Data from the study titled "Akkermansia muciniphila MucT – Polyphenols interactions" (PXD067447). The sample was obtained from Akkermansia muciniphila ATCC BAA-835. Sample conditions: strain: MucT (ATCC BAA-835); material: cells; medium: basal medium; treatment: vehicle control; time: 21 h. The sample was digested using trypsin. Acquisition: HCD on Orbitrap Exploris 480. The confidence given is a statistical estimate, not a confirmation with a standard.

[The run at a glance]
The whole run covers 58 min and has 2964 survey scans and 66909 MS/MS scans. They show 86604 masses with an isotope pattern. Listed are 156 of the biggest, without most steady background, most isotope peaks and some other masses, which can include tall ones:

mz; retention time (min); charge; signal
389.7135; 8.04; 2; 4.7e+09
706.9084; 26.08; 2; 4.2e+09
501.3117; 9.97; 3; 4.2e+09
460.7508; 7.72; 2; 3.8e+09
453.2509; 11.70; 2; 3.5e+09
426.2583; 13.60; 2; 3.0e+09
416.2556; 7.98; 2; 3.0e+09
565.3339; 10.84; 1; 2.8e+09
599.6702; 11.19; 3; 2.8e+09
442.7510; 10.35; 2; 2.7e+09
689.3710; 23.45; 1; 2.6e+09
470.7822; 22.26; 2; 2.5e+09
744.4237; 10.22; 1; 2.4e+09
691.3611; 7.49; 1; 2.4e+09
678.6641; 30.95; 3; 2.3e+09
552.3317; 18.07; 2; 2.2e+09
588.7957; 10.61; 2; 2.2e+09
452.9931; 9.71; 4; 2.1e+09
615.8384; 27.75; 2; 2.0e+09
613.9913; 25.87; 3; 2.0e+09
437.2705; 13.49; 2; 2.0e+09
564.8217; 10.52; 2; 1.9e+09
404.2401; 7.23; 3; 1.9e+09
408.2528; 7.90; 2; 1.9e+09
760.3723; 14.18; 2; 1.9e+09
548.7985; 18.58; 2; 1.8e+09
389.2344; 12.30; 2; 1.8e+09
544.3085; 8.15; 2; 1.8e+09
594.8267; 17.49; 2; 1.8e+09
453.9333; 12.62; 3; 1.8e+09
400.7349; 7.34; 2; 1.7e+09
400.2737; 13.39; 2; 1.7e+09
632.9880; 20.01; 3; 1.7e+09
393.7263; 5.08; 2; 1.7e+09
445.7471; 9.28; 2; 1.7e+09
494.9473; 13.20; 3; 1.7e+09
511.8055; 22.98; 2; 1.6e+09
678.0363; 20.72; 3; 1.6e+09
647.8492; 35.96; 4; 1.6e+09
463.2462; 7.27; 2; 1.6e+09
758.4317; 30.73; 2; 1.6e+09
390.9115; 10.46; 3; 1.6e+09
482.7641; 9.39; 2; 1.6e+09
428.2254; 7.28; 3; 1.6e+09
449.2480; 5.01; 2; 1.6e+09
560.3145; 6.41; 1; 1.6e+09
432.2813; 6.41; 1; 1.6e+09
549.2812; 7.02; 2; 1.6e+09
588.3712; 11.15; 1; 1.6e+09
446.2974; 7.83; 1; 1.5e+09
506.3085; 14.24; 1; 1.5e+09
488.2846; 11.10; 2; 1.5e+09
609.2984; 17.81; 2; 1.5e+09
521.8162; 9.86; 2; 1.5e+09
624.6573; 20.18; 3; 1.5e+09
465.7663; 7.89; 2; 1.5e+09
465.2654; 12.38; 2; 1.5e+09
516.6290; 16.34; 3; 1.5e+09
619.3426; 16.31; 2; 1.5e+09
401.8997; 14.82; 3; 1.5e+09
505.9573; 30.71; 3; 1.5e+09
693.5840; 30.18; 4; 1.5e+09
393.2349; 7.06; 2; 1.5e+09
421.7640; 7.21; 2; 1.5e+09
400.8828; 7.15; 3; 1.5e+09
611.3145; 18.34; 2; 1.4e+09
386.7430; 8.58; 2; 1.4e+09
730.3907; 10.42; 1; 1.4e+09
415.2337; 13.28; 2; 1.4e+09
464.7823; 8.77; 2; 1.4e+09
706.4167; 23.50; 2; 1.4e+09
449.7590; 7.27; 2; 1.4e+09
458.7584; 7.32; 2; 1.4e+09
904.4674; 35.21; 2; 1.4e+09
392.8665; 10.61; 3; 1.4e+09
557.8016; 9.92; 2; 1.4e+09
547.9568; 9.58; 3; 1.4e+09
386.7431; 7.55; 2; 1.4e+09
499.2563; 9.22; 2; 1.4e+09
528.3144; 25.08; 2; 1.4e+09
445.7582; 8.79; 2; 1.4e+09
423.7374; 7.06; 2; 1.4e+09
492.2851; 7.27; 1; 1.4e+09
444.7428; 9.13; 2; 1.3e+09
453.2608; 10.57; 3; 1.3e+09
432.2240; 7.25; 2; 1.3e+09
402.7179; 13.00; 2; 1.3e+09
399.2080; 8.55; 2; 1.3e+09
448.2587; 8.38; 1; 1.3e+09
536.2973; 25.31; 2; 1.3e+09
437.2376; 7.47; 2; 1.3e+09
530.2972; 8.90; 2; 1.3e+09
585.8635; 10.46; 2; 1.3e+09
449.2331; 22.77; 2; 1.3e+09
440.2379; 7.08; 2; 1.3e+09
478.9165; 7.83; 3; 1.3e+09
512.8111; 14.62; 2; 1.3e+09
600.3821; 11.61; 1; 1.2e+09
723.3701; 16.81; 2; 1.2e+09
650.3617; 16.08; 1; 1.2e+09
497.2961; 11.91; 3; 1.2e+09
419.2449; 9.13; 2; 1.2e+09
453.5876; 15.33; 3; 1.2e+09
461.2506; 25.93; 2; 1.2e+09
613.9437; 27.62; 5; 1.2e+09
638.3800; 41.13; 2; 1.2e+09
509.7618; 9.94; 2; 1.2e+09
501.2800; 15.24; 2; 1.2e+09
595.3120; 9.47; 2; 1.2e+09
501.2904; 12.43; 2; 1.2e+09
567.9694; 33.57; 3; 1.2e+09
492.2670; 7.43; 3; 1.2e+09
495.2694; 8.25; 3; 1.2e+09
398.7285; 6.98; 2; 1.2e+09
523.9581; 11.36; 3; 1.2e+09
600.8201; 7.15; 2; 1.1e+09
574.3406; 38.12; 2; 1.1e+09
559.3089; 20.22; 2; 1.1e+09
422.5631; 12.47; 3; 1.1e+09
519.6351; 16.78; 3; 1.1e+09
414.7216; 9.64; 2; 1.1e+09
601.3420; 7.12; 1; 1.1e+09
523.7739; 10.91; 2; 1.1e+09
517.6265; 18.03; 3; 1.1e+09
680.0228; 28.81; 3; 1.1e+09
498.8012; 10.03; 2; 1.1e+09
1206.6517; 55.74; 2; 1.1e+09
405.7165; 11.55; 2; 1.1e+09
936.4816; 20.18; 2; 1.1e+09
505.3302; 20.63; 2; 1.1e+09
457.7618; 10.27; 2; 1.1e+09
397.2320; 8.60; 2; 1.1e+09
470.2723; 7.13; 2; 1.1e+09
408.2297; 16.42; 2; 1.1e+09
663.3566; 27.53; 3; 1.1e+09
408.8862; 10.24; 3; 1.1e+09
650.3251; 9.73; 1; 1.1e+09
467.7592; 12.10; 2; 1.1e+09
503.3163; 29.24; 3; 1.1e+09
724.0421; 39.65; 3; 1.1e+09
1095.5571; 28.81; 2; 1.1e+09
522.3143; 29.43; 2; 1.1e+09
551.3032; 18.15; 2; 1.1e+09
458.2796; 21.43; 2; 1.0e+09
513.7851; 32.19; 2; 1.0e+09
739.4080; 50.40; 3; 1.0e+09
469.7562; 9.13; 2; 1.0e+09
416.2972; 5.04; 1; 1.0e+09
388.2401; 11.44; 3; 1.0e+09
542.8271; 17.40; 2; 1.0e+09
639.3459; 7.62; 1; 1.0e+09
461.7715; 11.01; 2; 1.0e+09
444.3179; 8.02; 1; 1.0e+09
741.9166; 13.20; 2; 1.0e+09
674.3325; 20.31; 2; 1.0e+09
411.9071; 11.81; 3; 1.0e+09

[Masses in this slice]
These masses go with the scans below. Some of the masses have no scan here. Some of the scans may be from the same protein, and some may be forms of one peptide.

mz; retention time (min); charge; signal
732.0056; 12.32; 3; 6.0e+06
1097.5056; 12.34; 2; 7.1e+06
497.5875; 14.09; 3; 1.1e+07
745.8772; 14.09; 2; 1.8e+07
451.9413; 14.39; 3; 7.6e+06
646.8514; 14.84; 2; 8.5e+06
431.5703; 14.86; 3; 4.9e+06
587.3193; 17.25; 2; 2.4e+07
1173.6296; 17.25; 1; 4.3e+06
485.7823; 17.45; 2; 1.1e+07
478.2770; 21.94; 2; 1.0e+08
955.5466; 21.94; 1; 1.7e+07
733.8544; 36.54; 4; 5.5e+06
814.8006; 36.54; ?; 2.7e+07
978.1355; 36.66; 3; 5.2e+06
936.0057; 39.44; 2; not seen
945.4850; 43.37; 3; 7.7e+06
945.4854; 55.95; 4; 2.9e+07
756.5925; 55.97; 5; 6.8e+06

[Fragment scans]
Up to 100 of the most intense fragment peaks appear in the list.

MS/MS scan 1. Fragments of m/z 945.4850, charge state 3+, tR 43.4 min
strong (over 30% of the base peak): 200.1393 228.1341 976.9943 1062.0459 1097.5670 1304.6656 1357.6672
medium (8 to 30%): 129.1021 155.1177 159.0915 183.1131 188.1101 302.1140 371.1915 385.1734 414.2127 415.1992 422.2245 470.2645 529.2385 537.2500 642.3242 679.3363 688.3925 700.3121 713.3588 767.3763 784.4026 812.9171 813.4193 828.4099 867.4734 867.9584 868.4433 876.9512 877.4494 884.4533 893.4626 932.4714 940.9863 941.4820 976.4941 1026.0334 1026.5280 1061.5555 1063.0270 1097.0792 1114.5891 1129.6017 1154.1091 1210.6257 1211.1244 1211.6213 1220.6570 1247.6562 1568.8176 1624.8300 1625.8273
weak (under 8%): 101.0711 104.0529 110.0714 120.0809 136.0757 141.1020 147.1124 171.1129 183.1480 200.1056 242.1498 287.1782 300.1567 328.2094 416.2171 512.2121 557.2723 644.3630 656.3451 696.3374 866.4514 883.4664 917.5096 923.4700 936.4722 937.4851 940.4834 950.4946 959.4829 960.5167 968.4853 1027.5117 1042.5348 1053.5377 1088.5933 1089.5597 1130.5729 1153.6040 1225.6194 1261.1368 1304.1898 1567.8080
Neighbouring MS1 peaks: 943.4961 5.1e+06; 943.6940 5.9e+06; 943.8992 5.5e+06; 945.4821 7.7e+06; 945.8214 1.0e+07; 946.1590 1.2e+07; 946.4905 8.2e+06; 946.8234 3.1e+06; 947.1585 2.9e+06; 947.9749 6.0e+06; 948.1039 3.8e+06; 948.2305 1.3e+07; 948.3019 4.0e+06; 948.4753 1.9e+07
Leading candidate: NIWDLAAVAQQGPLPMSTLKYDSSTK
How sure: high
Other candidates: none in contention
From: Uncharacterized protein (Amuc_0476, B2UNU4)
Ion assignments: 101.07: immonium Q, 104.05: immonium M, 129.10: y1-H2O, 136.08: immonium Y, 147.11: y1, 159.09: y3-H2O^2, 171.11: int(AV), 200.14: a2, 228.13: b2, 242.15: int(AAV), 300.16: int(DLA), 302.11: int(WD), 371.19: int(DLAA), 414.21: b3, 415.20: int(IWD), 422.22: y4, 512.21: b4-NH3, 529.24: b4, 537.25: y5, 642.32: b5, 679.34: y12^2, 696.34: b6-NH3, 700.31: y6, 713.36: b6, 767.38: b7-NH3, 784.40: b7, 812.92: y15^2, 813.42: y15^2 M+1, 828.41: y7, 866.45: b8-NH3, 868.44: y16-NH3^2, 876.95: y16^2, 877.45: y16^2 M+1, 883.47: b8, 923.47: y8-H2O, 932.47: y17-NH3^2, 937.49: b9-NH3, 940.99: y17^2, 941.48: y8, 976.49: y18^2, 976.99: y18^2 M+1, 1026.03: y19^2, 1026.53: y19^2 M+1, 1042.53: y9, 1061.56: y20^2, 1097.08: y21^2, 1153.60: y22^2, 1210.63: b11, 1211.12: y23^2, 1211.62: y23^2 M+1, 1357.67: y12, 1567.81: y14, 1568.82: y14 M+1, 1624.83: y15, 1625.83: y15 M+1

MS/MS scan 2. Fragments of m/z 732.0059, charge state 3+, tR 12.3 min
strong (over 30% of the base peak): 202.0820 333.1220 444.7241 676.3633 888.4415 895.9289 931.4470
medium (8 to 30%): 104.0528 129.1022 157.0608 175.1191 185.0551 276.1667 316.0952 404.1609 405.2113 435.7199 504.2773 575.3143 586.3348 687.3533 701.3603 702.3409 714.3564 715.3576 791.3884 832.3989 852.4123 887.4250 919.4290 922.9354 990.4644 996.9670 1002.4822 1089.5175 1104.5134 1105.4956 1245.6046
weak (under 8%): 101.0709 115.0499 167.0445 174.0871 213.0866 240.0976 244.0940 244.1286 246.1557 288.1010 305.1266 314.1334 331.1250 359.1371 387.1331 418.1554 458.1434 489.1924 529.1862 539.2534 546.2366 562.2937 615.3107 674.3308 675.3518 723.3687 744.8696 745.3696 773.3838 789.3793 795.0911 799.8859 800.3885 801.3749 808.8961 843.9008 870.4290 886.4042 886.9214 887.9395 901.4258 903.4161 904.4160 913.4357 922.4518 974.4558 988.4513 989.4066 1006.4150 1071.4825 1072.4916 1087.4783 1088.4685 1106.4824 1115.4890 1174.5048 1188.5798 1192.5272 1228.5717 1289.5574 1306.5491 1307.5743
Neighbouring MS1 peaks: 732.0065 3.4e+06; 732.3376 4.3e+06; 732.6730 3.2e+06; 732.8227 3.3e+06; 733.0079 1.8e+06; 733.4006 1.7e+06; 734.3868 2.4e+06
Leading candidate: SNMASSQDKGVSNPDTAVETR
How sure: high
Other candidates: none in contention
From: Secreted protein (Amuc_1986, B2UNT1)
Ion assignments: 101.07: immonium Q, 104.05: immonium M, 174.09: a2, 175.12: y1, 185.06: b2-NH3, 202.08: b2, 213.09: int(PD), 244.09: int(QD), 244.13: y4-NH3^2, 276.17: y2, 305.13: a3, 314.13: int(PDT), 316.10: b3-NH3, 331.13: int(SQD), 333.12: b3, 387.13: b4-NH3, 404.16: b4, 405.21: y3, 418.16: int(SSQD), 435.72: y8-H2O^2, 444.72: y8^2, 504.28: y4, 575.31: y5, 676.36: y6, 687.35: y13^2, 744.87: y14^2, 745.37: y14^2 M+1, 773.38: y7-H2O, 791.39: y7, 799.89: y15-H2O^2, 800.39: y15-NH3^2, 808.90: y15^2, 843.90: y16-NH3^2, 852.41: y16^2, 870.43: y8-H2O, 886.40: b18-H2O^2, 886.92: y17-H2O^2, 888.44: y8, 895.93: y17^2, 922.94: y18-NH3^2, 931.45: y18^2, 988.45: y19-NH3^2, 989.41: b10-NH3, 996.97: y19^2, 1002.48: y9, 1072.49: y10-NH3, 1087.48: b11-H2O, 1088.47: b11-NH3, 1089.52: y10, 1105.50: b11, 1174.50: b12-H2O, 1188.58: y11, 1192.53: b12, 1228.57: y12-NH3, 1245.60: y12

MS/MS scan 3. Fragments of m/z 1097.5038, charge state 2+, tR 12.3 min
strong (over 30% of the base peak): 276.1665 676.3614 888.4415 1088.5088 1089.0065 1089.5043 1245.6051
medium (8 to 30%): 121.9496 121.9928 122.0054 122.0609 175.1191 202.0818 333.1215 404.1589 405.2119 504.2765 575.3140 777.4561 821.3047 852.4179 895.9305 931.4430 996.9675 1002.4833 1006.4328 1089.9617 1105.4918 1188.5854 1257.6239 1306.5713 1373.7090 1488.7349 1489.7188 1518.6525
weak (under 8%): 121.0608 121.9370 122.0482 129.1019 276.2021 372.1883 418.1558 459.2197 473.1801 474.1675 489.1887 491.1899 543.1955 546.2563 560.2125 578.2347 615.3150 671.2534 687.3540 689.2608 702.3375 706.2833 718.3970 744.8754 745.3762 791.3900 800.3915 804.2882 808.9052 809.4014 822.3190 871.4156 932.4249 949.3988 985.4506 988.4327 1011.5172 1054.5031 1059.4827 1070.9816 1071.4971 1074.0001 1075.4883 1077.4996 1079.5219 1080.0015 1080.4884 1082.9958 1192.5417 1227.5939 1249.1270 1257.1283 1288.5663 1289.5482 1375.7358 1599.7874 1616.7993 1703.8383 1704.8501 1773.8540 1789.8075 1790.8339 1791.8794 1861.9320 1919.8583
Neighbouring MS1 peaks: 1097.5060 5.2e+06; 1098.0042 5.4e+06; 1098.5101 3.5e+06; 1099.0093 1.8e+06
The same neutral mass as scan 2, in a different charge state and at about the same time. Recurring here: that scan's y12, y13^2, y14^2, y15^2, y16^2, y17^2, y18^2 and y19^2.
Leading candidate: SNMASSQDKGVSNPDTAVETR
How sure: high
Other candidates: none in contention
From: Secreted protein (Amuc_1986, B2UNT1)
Ion assignments: 175.12: y1, 202.08: b2, 276.17: y2, 333.12: b3, 372.19: int(QDK), 404.16: b4, 405.21: y3, 418.16: int(SSQD), 459.22: int(SQDK), 473.18: b5-H2O, 474.17: b5-NH3, 491.19: b5, 504.28: y4, 560.21: b6-H2O, 575.31: y5, 578.23: b6, 676.36: y6, 687.35: y13^2, 689.26: b7-NH3, 706.28: b7, 744.88: y14^2, 745.38: y14^2 M+1, 791.39: y7, 800.39: y15-NH3^2, 804.29: b8-NH3, 808.91: y15^2, 809.40: y15^2 M+1, 821.30: b8, 852.42: y16^2, 871.42: y8-NH3, 888.44: y8, 895.93: y17^2, 931.44: y18^2, 949.40: b9, 985.45: y9-NH3, 988.43: b10-H2O, 996.97: y19^2, 1002.48: y9, 1006.43: b10, 1071.50: y10-H2O, 1077.50: a11, 1088.51: p-H2O^2, 1089.01: p-NH3^2, 1089.50: y10, 1105.49: b11, 1188.59: y11, 1192.54: b12, 1227.59: y12-H2O, 1245.61: y12, 1288.57: b13-H2O, 1289.55: b13-NH3, 1306.57: b13, 1373.71: y13, 1488.73: y14, 1518.65: b15, 1599.79: y15-NH3, 1616.80: y15, 1703.84: y16, 1704.85: y16 M+1, 1773.85: y17-NH3, 1789.81: b18, 1790.83: y17

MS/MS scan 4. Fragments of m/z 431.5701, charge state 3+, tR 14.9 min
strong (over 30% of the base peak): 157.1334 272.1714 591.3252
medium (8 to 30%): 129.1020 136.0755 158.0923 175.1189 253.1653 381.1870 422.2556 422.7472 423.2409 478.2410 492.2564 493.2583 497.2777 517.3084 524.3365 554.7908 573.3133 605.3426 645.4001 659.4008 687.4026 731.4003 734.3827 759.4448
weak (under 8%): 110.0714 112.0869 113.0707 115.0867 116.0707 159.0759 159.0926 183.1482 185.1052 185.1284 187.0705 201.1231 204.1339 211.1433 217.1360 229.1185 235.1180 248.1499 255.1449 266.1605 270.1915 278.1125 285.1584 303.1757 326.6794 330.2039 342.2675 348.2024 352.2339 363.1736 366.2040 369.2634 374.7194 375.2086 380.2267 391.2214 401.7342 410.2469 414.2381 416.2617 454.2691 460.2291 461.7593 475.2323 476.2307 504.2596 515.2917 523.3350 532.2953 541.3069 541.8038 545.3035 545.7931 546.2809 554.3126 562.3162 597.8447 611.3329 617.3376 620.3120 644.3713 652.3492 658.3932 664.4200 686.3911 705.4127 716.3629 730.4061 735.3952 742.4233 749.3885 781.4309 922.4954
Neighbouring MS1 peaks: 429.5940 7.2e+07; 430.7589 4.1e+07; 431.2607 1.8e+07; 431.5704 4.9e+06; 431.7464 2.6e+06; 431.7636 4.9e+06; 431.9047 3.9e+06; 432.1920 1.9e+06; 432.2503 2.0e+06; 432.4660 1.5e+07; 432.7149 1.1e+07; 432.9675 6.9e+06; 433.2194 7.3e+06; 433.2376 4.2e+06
Leading candidate: ALDAYNKTLQR
How sure: high
Other candidates: none in contention
From: Secreted protein (Amuc_1986, B2UNT1)
Ion assignments: 112.09: immonium R-NH3, 136.08: immonium Y, 157.13: a2, 158.09: y1-NH3, 175.12: y1, 185.13: b2, 303.18: y2, 380.23: y6^2, 416.26: y3, 461.76: y7^2, 497.28: y8^2, 517.31: y4, 546.28: y9-NH3^2, 554.79: y9^2, 611.33: y10^2, 645.40: y5, 742.42: y6-NH3, 759.44: y6
Likely interfering peptide: IRVPGYR, charge 2, m/z 430.76; its peaks: 270.19: b2, 369.26: b3, 492.26: y4, 523.34: b5, 591.33: y5

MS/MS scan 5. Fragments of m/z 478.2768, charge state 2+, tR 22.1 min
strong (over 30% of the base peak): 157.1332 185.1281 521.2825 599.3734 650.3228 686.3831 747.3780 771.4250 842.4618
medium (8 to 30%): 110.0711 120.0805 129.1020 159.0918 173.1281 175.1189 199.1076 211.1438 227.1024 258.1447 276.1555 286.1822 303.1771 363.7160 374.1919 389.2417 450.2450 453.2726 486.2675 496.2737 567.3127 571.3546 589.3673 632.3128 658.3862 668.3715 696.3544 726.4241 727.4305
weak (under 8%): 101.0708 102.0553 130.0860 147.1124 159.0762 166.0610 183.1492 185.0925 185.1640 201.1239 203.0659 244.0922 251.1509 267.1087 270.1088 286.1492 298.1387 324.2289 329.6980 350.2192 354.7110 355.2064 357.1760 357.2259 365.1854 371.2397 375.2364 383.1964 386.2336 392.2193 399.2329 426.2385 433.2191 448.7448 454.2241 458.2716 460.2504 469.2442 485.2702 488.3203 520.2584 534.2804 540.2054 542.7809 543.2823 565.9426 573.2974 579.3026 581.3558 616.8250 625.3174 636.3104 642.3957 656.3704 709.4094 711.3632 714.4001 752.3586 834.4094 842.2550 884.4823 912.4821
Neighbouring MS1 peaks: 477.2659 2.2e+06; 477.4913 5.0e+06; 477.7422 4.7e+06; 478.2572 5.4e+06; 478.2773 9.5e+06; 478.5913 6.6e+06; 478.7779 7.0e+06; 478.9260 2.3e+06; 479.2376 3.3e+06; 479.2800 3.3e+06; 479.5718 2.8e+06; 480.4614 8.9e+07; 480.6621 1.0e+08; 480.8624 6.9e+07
Leading candidate: IAGDPLLEK
How sure: high
Other candidates: none in contention
From: Uncharacterized protein (Amuc_0476, B2UNU4)
Ion assignments: 102.06: immonium E, 129.10: y1-H2O, 130.09: y1-NH3, 147.11: y1, 157.13: a2, 185.13: b2, 244.09: int(AGD), 258.14: y2-H2O, 270.11: int(GDP), 276.16: y2, 324.23: int(PLL), 357.18: b4, 389.24: y3, 453.27: int(PLLE), 454.22: b5, 567.31: b6, 581.36: y5-H2O, 599.37: y5, 714.40: y6, 771.43: y7, 842.46: y8
Likely interfering peptide: SIREISPEAFQR, charge 3, m/z 478.26; its peaks: 175.12: y1, 201.12: b2, 303.18: y2, 357.23: b3, 450.25: y3, 486.27: b4, 521.28: y4, 650.32: y5, 686.38: b6, 747.38: y6, 834.41: y7, 912.48: b8

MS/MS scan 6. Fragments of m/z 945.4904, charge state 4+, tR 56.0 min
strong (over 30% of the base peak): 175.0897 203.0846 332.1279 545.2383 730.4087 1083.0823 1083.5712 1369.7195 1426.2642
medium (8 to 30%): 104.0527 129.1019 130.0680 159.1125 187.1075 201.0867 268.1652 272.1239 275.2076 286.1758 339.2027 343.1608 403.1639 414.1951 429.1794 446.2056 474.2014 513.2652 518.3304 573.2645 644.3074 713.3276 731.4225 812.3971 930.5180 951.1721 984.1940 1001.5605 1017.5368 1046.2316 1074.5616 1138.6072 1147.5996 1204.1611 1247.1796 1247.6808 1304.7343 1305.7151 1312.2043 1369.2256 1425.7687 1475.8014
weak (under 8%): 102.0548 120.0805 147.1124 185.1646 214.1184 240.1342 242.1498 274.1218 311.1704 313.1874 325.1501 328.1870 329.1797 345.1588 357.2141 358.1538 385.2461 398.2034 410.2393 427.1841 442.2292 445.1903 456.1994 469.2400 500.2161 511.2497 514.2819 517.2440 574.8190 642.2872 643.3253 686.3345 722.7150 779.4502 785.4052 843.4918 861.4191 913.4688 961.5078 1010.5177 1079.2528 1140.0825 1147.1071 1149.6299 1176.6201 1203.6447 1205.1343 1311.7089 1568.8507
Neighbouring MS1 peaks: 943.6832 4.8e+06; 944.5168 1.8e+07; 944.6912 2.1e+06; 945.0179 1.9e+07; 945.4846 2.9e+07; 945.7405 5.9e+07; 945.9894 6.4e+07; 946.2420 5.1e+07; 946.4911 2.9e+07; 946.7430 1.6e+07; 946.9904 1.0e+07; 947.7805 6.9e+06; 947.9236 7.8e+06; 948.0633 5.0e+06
Leading candidate: MAEAAAVSVVLDESLQPFMEKIDGVFASLPDKDKK
How sure: high
Other candidates: none in contention
From: Uncharacterized protein (Amuc_0476, B2UNU4)
Ion assignments: 102.05: immonium E, 104.05: immonium M, 120.08: immonium F, 129.10: y1-H2O, 147.11: y1, 175.09: a2, 187.11: y3-NH3^2, 201.09: int(AE), 203.08: b2, 214.12: int(AAA), 242.15: int(LQ), 268.17: int(VSV-H2O), 272.12: int(AEA), 275.21: y2, 286.18: int(VSV), 311.17: int(SLQ-H2O), 313.19: int(AAAV), 328.19: int(VLD), 329.18: int(SLQ), 332.13: b3, 339.20: int(LQP), 343.16: int(AEAA), 357.21: int(KID), 385.25: int(VSVV), 403.16: b4, 445.19: int(LDES), 446.21: a5, 474.20: b5, 517.24: a6, 518.33: y4, 545.24: b6, 574.82: y10^2, 644.31: b7, 713.33: b8-H2O, 730.41: y6, 812.40: b9-H2O, 843.49: y7, 930.52: y8, 1001.56: y9, 1074.56: y19-NH3^2, 1147.11: y20^2, 1147.60: y20^2 M+1, 1203.64: y21^2, 1304.73: y12

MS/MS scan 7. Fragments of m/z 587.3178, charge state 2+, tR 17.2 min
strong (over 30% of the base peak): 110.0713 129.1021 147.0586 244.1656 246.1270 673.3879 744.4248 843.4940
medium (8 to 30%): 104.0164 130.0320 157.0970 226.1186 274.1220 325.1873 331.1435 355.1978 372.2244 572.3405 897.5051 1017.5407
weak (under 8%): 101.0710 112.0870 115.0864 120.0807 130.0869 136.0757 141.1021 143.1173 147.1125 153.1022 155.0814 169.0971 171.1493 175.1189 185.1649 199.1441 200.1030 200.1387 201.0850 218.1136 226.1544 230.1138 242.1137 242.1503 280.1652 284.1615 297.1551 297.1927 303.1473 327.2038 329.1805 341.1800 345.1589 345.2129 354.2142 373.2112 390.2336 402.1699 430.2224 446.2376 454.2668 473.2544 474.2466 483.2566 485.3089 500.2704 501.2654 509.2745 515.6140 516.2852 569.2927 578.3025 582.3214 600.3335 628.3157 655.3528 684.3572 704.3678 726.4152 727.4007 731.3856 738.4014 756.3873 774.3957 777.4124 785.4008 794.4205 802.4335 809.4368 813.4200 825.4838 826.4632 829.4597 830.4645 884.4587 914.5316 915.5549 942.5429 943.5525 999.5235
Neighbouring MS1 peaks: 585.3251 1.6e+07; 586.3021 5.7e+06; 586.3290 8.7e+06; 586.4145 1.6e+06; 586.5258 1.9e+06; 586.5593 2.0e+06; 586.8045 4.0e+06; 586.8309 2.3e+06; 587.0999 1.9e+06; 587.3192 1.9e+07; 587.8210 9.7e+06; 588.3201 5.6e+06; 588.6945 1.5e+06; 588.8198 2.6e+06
Leading candidate: GVC(pam)VATSIQPK
How sure: fairly high
Other candidates: none in contention
From: Uncharacterized protein (Amuc_0964, B2UQR1)
Ion assignments: 101.07: immonium Q, 129.10: a2, 130.09: y1-NH3, 147.11: y1, 157.10: b2, 226.12: int(QP), 226.15: y2-H2O, 242.15: int(IQ), 244.17: y2, 246.13: int(VC(pam)-CO), 274.12: int(VC(pam)), 303.15: a3, 329.18: int(SIQ), 331.14: b3, 345.16: int(C(pam)VA), 354.21: y3-H2O, 355.20: y3-NH3, 372.22: y3, 373.21: int(ATSI), 485.31: y4, 500.27: y9-H2O^2, 509.27: y9^2, 572.34: y5, 673.39: y6, 726.42: y7-H2O, 727.40: y7-NH3, 744.42: y7, 825.48: y8-H2O, 826.46: y8-NH3, 843.49: y8, 999.52: y9-H2O, 1017.54: y9

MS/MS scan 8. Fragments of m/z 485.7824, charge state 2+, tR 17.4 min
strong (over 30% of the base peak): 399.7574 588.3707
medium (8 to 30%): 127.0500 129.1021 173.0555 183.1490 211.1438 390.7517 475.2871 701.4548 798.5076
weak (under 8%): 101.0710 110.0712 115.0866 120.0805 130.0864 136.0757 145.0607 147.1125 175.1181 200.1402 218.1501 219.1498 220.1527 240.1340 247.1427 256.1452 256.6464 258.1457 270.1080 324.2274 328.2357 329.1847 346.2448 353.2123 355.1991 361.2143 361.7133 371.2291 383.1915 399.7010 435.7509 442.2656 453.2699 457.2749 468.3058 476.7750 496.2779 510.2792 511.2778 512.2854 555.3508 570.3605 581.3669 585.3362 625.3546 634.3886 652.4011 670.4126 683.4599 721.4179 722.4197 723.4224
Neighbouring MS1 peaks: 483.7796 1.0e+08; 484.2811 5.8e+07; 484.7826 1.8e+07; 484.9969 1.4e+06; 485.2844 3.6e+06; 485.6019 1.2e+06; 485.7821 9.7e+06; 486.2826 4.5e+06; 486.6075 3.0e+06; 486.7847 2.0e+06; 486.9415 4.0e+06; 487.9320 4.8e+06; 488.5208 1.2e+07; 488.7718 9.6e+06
Leading candidate: GDPLLEKAK
How sure: high
Other candidates: none in contention
From: Uncharacterized protein (Amuc_0476, B2UNU4)
Ion assignments: 129.10: y1-H2O, 130.09: y1-NH3, 145.06: a2, 147.11: y1, 173.06: b2, 183.15: int(PL-CO), 200.14: y2-H2O, 211.14: int(PL), 218.15: y2, 240.13: int(EK-H2O), 258.15: int(EK), 270.11: b3, 324.23: int(PLL), 328.24: y3-H2O, 346.24: y3, 355.20: a4, 371.23: int(LEK), 383.19: b4, 390.75: y7-H2O^2, 399.76: y7^2, 442.27: int(LEKA), 453.27: int(PLLE), 457.27: y8^2, 475.29: y4, 476.78: p-H2O^2, 496.28: b5, 570.36: y5-H2O, 581.37: int(PLLEK), 588.37: y5, 652.40: int(PLLEKA), 701.45: y6, 798.51: y7

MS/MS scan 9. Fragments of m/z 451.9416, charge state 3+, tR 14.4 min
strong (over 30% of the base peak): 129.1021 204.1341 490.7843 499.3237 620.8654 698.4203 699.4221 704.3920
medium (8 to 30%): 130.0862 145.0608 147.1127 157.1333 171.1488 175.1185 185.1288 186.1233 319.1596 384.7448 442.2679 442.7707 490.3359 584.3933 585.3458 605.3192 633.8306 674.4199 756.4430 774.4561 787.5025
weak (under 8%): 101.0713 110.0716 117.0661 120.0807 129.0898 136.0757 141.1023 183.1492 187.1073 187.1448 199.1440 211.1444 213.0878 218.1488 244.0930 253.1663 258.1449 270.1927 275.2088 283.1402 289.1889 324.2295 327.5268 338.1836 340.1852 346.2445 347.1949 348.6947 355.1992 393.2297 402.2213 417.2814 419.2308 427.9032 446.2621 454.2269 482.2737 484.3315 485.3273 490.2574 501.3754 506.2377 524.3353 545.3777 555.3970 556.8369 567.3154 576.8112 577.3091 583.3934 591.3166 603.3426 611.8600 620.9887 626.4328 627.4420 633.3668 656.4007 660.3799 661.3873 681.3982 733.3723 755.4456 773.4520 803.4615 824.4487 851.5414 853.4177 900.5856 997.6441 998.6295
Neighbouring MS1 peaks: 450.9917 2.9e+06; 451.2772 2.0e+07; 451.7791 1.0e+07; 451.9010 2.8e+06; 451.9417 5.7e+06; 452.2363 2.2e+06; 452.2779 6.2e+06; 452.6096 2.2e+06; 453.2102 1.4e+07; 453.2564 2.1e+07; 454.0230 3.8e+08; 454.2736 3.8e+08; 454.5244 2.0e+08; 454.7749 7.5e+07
Against scan 8, the neutral mass is about 383.25 Da heavier. The peaks in common include that scan's y1, y2 and y3.
Leading candidate: IAGDPLLEKAKAK
How sure: high
Other candidates: none in contention
From: Uncharacterized protein (Amuc_0476, B2UNU4)
Ion assignments: 129.10: y1-H2O, 130.09: y1-NH3, 147.11: y1, 157.13: a2, 185.13: b2, 218.15: y2, 244.09: int(AGD), 324.23: int(PLL), 346.24: y3, 417.28: y4, 442.27: int(LEKA), 446.26: p-NH3^3, 454.23: b5, 499.32: y9^2, 545.38: y5, 556.84: y10^2, 567.32: b6, 585.35: y11^2, 611.86: y12-H2O^2, 620.87: y12^2, 674.42: y6, 787.50: y7, 900.59: y8, 997.64: y9
Likely interfering peptide: LRITVDGK, charge 2, m/z 451.28; its peaks: 204.13: y2, 270.19: b2, 319.16: y3, 583.39: b5, 698.42: b6, 755.45: b7

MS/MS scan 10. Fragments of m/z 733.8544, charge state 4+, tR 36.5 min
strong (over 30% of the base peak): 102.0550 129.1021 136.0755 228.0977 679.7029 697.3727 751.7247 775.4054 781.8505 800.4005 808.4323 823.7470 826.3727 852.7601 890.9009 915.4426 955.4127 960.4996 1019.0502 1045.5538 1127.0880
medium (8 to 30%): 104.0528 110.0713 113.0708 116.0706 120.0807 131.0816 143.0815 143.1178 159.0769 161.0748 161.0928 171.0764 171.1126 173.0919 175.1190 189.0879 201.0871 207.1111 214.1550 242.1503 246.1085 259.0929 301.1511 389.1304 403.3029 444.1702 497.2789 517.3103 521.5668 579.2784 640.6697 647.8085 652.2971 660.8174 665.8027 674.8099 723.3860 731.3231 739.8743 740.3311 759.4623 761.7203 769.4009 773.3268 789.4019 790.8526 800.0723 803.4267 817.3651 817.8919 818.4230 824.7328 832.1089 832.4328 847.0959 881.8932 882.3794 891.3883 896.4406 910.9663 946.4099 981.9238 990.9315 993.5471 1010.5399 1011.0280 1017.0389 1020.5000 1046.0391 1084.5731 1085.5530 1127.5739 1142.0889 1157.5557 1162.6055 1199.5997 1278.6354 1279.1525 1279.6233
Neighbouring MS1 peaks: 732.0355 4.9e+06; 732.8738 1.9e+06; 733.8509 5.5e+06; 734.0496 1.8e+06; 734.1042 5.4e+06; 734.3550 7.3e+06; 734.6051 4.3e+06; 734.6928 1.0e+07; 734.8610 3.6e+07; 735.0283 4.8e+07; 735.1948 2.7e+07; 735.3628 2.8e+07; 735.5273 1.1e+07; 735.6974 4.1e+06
Against scan 4, this peptide measures about 1639.70 Da heavier. The peaks in common include that scan's y1, y4 and y8^2.
Leading candidate: STGMSADDMPSEFRKALDAYNKTLQR
How sure: fairly high
Other candidates: none in contention
From: Secreted protein (Amuc_1986, B2UNT1)
Ion assignments: 102.06: immonium E, 104.05: immonium M, 120.08: immonium F, 136.08: immonium Y, 161.09: a2, 171.08: b2-H2O, 175.12: y1, 189.09: b2, 228.10: b3-H2O, 246.11: b3, 389.13: int(SADD), 497.28: y8^2, 517.31: y4, 679.70: y17^3, 723.39: y18^3, 761.72: y19^3, 800.07: y20^3, 800.40: y20^3 M+1, 823.75: y21^3, 852.76: y22^3, 896.44: y23^3, 915.44: y24^3, 993.55: y8, 1010.54: y17-NH3^2, 1019.05: y17^2, 1084.57: y18^2, 1142.09: y19^2, 1199.60: y20^2, 1278.64: y22^2

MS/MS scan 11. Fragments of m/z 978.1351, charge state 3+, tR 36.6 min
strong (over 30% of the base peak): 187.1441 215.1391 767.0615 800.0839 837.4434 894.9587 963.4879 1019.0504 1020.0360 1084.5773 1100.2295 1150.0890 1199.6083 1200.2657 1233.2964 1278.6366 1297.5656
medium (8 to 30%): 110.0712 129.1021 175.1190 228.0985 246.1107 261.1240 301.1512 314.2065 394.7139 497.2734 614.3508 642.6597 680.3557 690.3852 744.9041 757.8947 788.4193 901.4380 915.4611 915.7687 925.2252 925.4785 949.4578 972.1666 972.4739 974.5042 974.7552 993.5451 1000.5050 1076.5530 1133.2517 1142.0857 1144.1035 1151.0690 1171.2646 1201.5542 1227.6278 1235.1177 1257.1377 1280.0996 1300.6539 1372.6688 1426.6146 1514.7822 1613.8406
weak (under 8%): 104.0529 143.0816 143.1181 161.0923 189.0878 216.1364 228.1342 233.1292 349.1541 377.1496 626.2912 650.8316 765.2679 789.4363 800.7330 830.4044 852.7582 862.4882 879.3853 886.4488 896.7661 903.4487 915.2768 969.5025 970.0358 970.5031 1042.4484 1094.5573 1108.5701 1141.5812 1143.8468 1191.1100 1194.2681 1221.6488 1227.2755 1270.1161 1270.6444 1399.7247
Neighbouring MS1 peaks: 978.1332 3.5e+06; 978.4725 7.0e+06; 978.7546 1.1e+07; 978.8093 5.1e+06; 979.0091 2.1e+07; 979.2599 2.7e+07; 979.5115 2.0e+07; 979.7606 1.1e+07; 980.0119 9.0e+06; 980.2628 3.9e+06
Same neutral mass as scan 10, in a different charge state and at about the same time. The peaks in common include scan 10's y1, y8, y8^2, y17^2, y18^2, y19^2, y20^2 and y22^2.
Leading candidate: STGMSADDMPSEFRKALDAYNKTLQR
How sure: high
Other candidates: none in contention
From: Secreted protein (Amuc_1986, B2UNT1)
Ion assignments: 104.05: immonium M, 161.09: a2, 175.12: y1, 189.09: b2, 228.10: b3-H2O, 246.11: b3, 314.21: y5-H2O^2, 349.15: a4, 377.15: b4, 497.27: y8^2, 765.27: b8, 862.49: y14^2, 970.50: y16^2, 972.47: p-NH3^3, 993.55: y8, 1019.05: y17^2, 1084.58: y18^2, 1108.57: y9, 1142.09: y19^2, 1199.61: y20^2, 1221.65: y10, 1235.12: y21^2, 1270.12: y22-NH3^2, 1278.64: y22^2, 1372.67: y24^2
Likely interfering peptide: TIVSNVAGTTRDAIDVPYLHDGQPYVLIDTAGMRPR, charge 4, m/z 978.76; its peaks: 215.14: b2, 614.35: b6, 788.42: y7, 903.45: y8, 1514.78: b15

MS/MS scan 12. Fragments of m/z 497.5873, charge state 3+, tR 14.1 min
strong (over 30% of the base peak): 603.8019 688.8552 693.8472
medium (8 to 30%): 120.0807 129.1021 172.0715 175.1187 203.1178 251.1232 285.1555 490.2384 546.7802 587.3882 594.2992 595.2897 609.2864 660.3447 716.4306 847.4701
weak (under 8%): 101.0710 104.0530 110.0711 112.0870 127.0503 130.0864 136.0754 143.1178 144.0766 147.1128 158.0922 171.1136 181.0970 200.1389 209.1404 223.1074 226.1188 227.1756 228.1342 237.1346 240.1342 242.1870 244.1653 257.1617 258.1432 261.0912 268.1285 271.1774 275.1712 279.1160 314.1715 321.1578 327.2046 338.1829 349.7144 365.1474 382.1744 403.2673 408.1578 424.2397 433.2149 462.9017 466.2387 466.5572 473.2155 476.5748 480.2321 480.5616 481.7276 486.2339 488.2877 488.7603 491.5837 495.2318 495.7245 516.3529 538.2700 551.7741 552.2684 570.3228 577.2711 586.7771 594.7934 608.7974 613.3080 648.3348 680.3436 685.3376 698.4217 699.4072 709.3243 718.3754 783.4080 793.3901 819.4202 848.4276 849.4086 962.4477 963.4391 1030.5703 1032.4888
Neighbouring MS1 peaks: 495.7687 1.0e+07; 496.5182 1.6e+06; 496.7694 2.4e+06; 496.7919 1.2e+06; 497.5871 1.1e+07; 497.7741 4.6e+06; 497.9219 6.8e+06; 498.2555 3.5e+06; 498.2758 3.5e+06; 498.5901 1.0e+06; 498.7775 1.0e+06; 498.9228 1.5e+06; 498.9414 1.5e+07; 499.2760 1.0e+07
Leading candidate: NGLNINRDQQYR
How sure: high
Other candidates: none in contention
From: Uncharacterized protein (Amuc_0964, B2UQR1)
Ion assignments: 101.07: immonium Q, 112.09: immonium R-NH3, 136.08: immonium Y, 143.12: int(GL-CO), 144.08: a2, 158.09: y1-NH3, 171.11: int(GL), 172.07: b2, 175.12: y1, 200.14: int(LN-CO), 228.13: int(LN), 257.16: a3, 268.13: b3-NH3, 285.16: b3, 321.16: y2-NH3, 338.18: y2, 382.17: b4-NH3, 433.21: y6^2, 466.24: y3, 481.73: y7-NH3^2, 490.24: y7^2, 491.58: p-H2O^3, 538.27: y8-NH3^2, 546.78: y8^2, 577.27: y4-NH3, 594.30: y4, 594.79: y9-H2O^2, 595.29: y9-NH3^2, 603.80: y9^2, 660.34: y10^2, 680.34: y11-NH3^2, 688.86: y11^2, 709.32: y5, 962.45: y7-NH3
Likely interfering peptide: FMEALKQK, charge 2, m/z 497.77; its peaks: 147.11: y1, 275.17: y2, 279.12: b2, 403.27: y3, 408.16: b3, 516.35: y4, 587.39: y5, 716.43: y6, 847.47: y7, 848.43: b7

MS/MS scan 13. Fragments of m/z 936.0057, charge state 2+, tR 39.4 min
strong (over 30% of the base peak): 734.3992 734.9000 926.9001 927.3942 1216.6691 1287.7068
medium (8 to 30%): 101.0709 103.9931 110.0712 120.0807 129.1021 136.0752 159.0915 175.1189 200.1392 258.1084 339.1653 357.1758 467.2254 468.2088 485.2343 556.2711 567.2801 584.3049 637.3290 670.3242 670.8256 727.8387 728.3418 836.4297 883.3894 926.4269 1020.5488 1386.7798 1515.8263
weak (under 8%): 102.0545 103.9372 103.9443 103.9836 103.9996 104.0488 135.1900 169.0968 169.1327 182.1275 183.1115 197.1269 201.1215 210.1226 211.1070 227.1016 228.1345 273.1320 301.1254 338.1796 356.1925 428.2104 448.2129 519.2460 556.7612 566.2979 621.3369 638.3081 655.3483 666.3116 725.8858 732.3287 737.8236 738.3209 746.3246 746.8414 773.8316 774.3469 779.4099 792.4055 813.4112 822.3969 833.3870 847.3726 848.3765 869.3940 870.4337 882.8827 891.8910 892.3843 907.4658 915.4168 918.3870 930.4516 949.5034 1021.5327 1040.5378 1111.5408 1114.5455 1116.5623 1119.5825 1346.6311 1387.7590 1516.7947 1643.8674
Leading candidate: QVQEVAPVALGIFASGER
How sure: high
Other candidates: none in contention
From: Uncharacterized protein (Amuc_0476, B2UNU4)
Ion assignments: 101.07: a1, 102.05: immonium E, 120.08: immonium F, 175.12: y1, 200.14: a2, 210.12: b2-H2O, 211.11: b2-NH3, 228.13: b2, 338.18: b3-H2O, 339.17: b3-NH3, 356.19: b3, 357.18: int(VQE), 448.21: y4, 467.23: b4-H2O, 468.21: b4-NH3, 485.23: b4, 519.25: y5, 566.30: b5-H2O, 567.28: b5-NH3, 584.30: b5, 637.33: b6-H2O, 638.31: b6-NH3, 655.35: b6, 666.31: y6, 779.41: y7, 836.43: y8, 949.50: y9, 1020.55: y10, 1216.67: y12, 1287.71: y13, 1386.78: y14, 1515.83: y15, 1643.87: y16

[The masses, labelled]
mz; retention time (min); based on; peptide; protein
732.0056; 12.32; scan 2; SNMASSQDKGVSNPDTAVETR; Secreted protein (B2UNT1)
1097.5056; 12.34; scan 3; SNMASSQDKGVSNPDTAVETR; Secreted protein (B2UNT1)
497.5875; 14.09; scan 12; NGLNINRDQQYR; Uncharacterized protein (B2UQR1)
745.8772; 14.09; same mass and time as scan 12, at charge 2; NGLNINRDQQYR; Uncharacterized protein (B2UQR1)
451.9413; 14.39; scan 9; IAGDPLLEKAKAK; Uncharacterized protein (B2UNU4)
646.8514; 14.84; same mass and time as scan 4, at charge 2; ALDAYNKTLQR; Secreted protein (B2UNT1)
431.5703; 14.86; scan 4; ALDAYNKTLQR; Secreted protein (B2UNT1)
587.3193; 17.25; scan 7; GVC(pam)VATSIQPK; Uncharacterized protein (B2UQR1)
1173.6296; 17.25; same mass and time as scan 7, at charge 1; GVC(pam)VATSIQPK; Uncharacterized protein (B2UQR1)
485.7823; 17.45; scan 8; GDPLLEKAK; Uncharacterized protein (B2UNU4)
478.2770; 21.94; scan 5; IAGDPLLEK; Uncharacterized protein (B2UNU4)
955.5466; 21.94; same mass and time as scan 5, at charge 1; IAGDPLLEK; Uncharacterized protein (B2UNU4)
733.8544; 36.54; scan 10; STGMSADDMPSEFRKALDAYNKTLQR; Secreted protein (B2UNT1)
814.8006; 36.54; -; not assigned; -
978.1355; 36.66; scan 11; STGMSADDMPSEFRKALDAYNKTLQR; Secreted protein (B2UNT1)
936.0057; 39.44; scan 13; QVQEVAPVALGIFASGER; Uncharacterized protein (B2UNU4)
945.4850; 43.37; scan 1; NIWDLAAVAQQGPLPMSTLKYDSSTK; Uncharacterized protein (B2UNU4)
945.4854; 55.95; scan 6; MAEAAAVSVVLDESLQPFMEKIDGVFASLPDKDKK; Uncharacterized protein (B2UNU4)
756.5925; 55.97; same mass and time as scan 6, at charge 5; MAEAAAVSVVLDESLQPFMEKIDGVFASLPDKDKK; Uncharacterized protein (B2UNU4)

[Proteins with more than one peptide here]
- Scans 1, 5, 6, 8, 9 and 13: 6 peptides of Uncharacterized protein (Amuc_0476, B2UNU4). These scans cover residues 89-123, 159-202 and 289-301 of its 304 residues.
- Scans 2, 3, 4, 10 and 11: 3 peptides of Secreted protein (Amuc_1986, B2UNT1). These scans cover residues 167-187 and 192-217 of its 217 residues.
- Scans 7 and 12: 2 peptides of Uncharacterized protein (Amuc_0964, B2UQR1). These scans cover residues 108-119 and 133-143 of its 143 residues.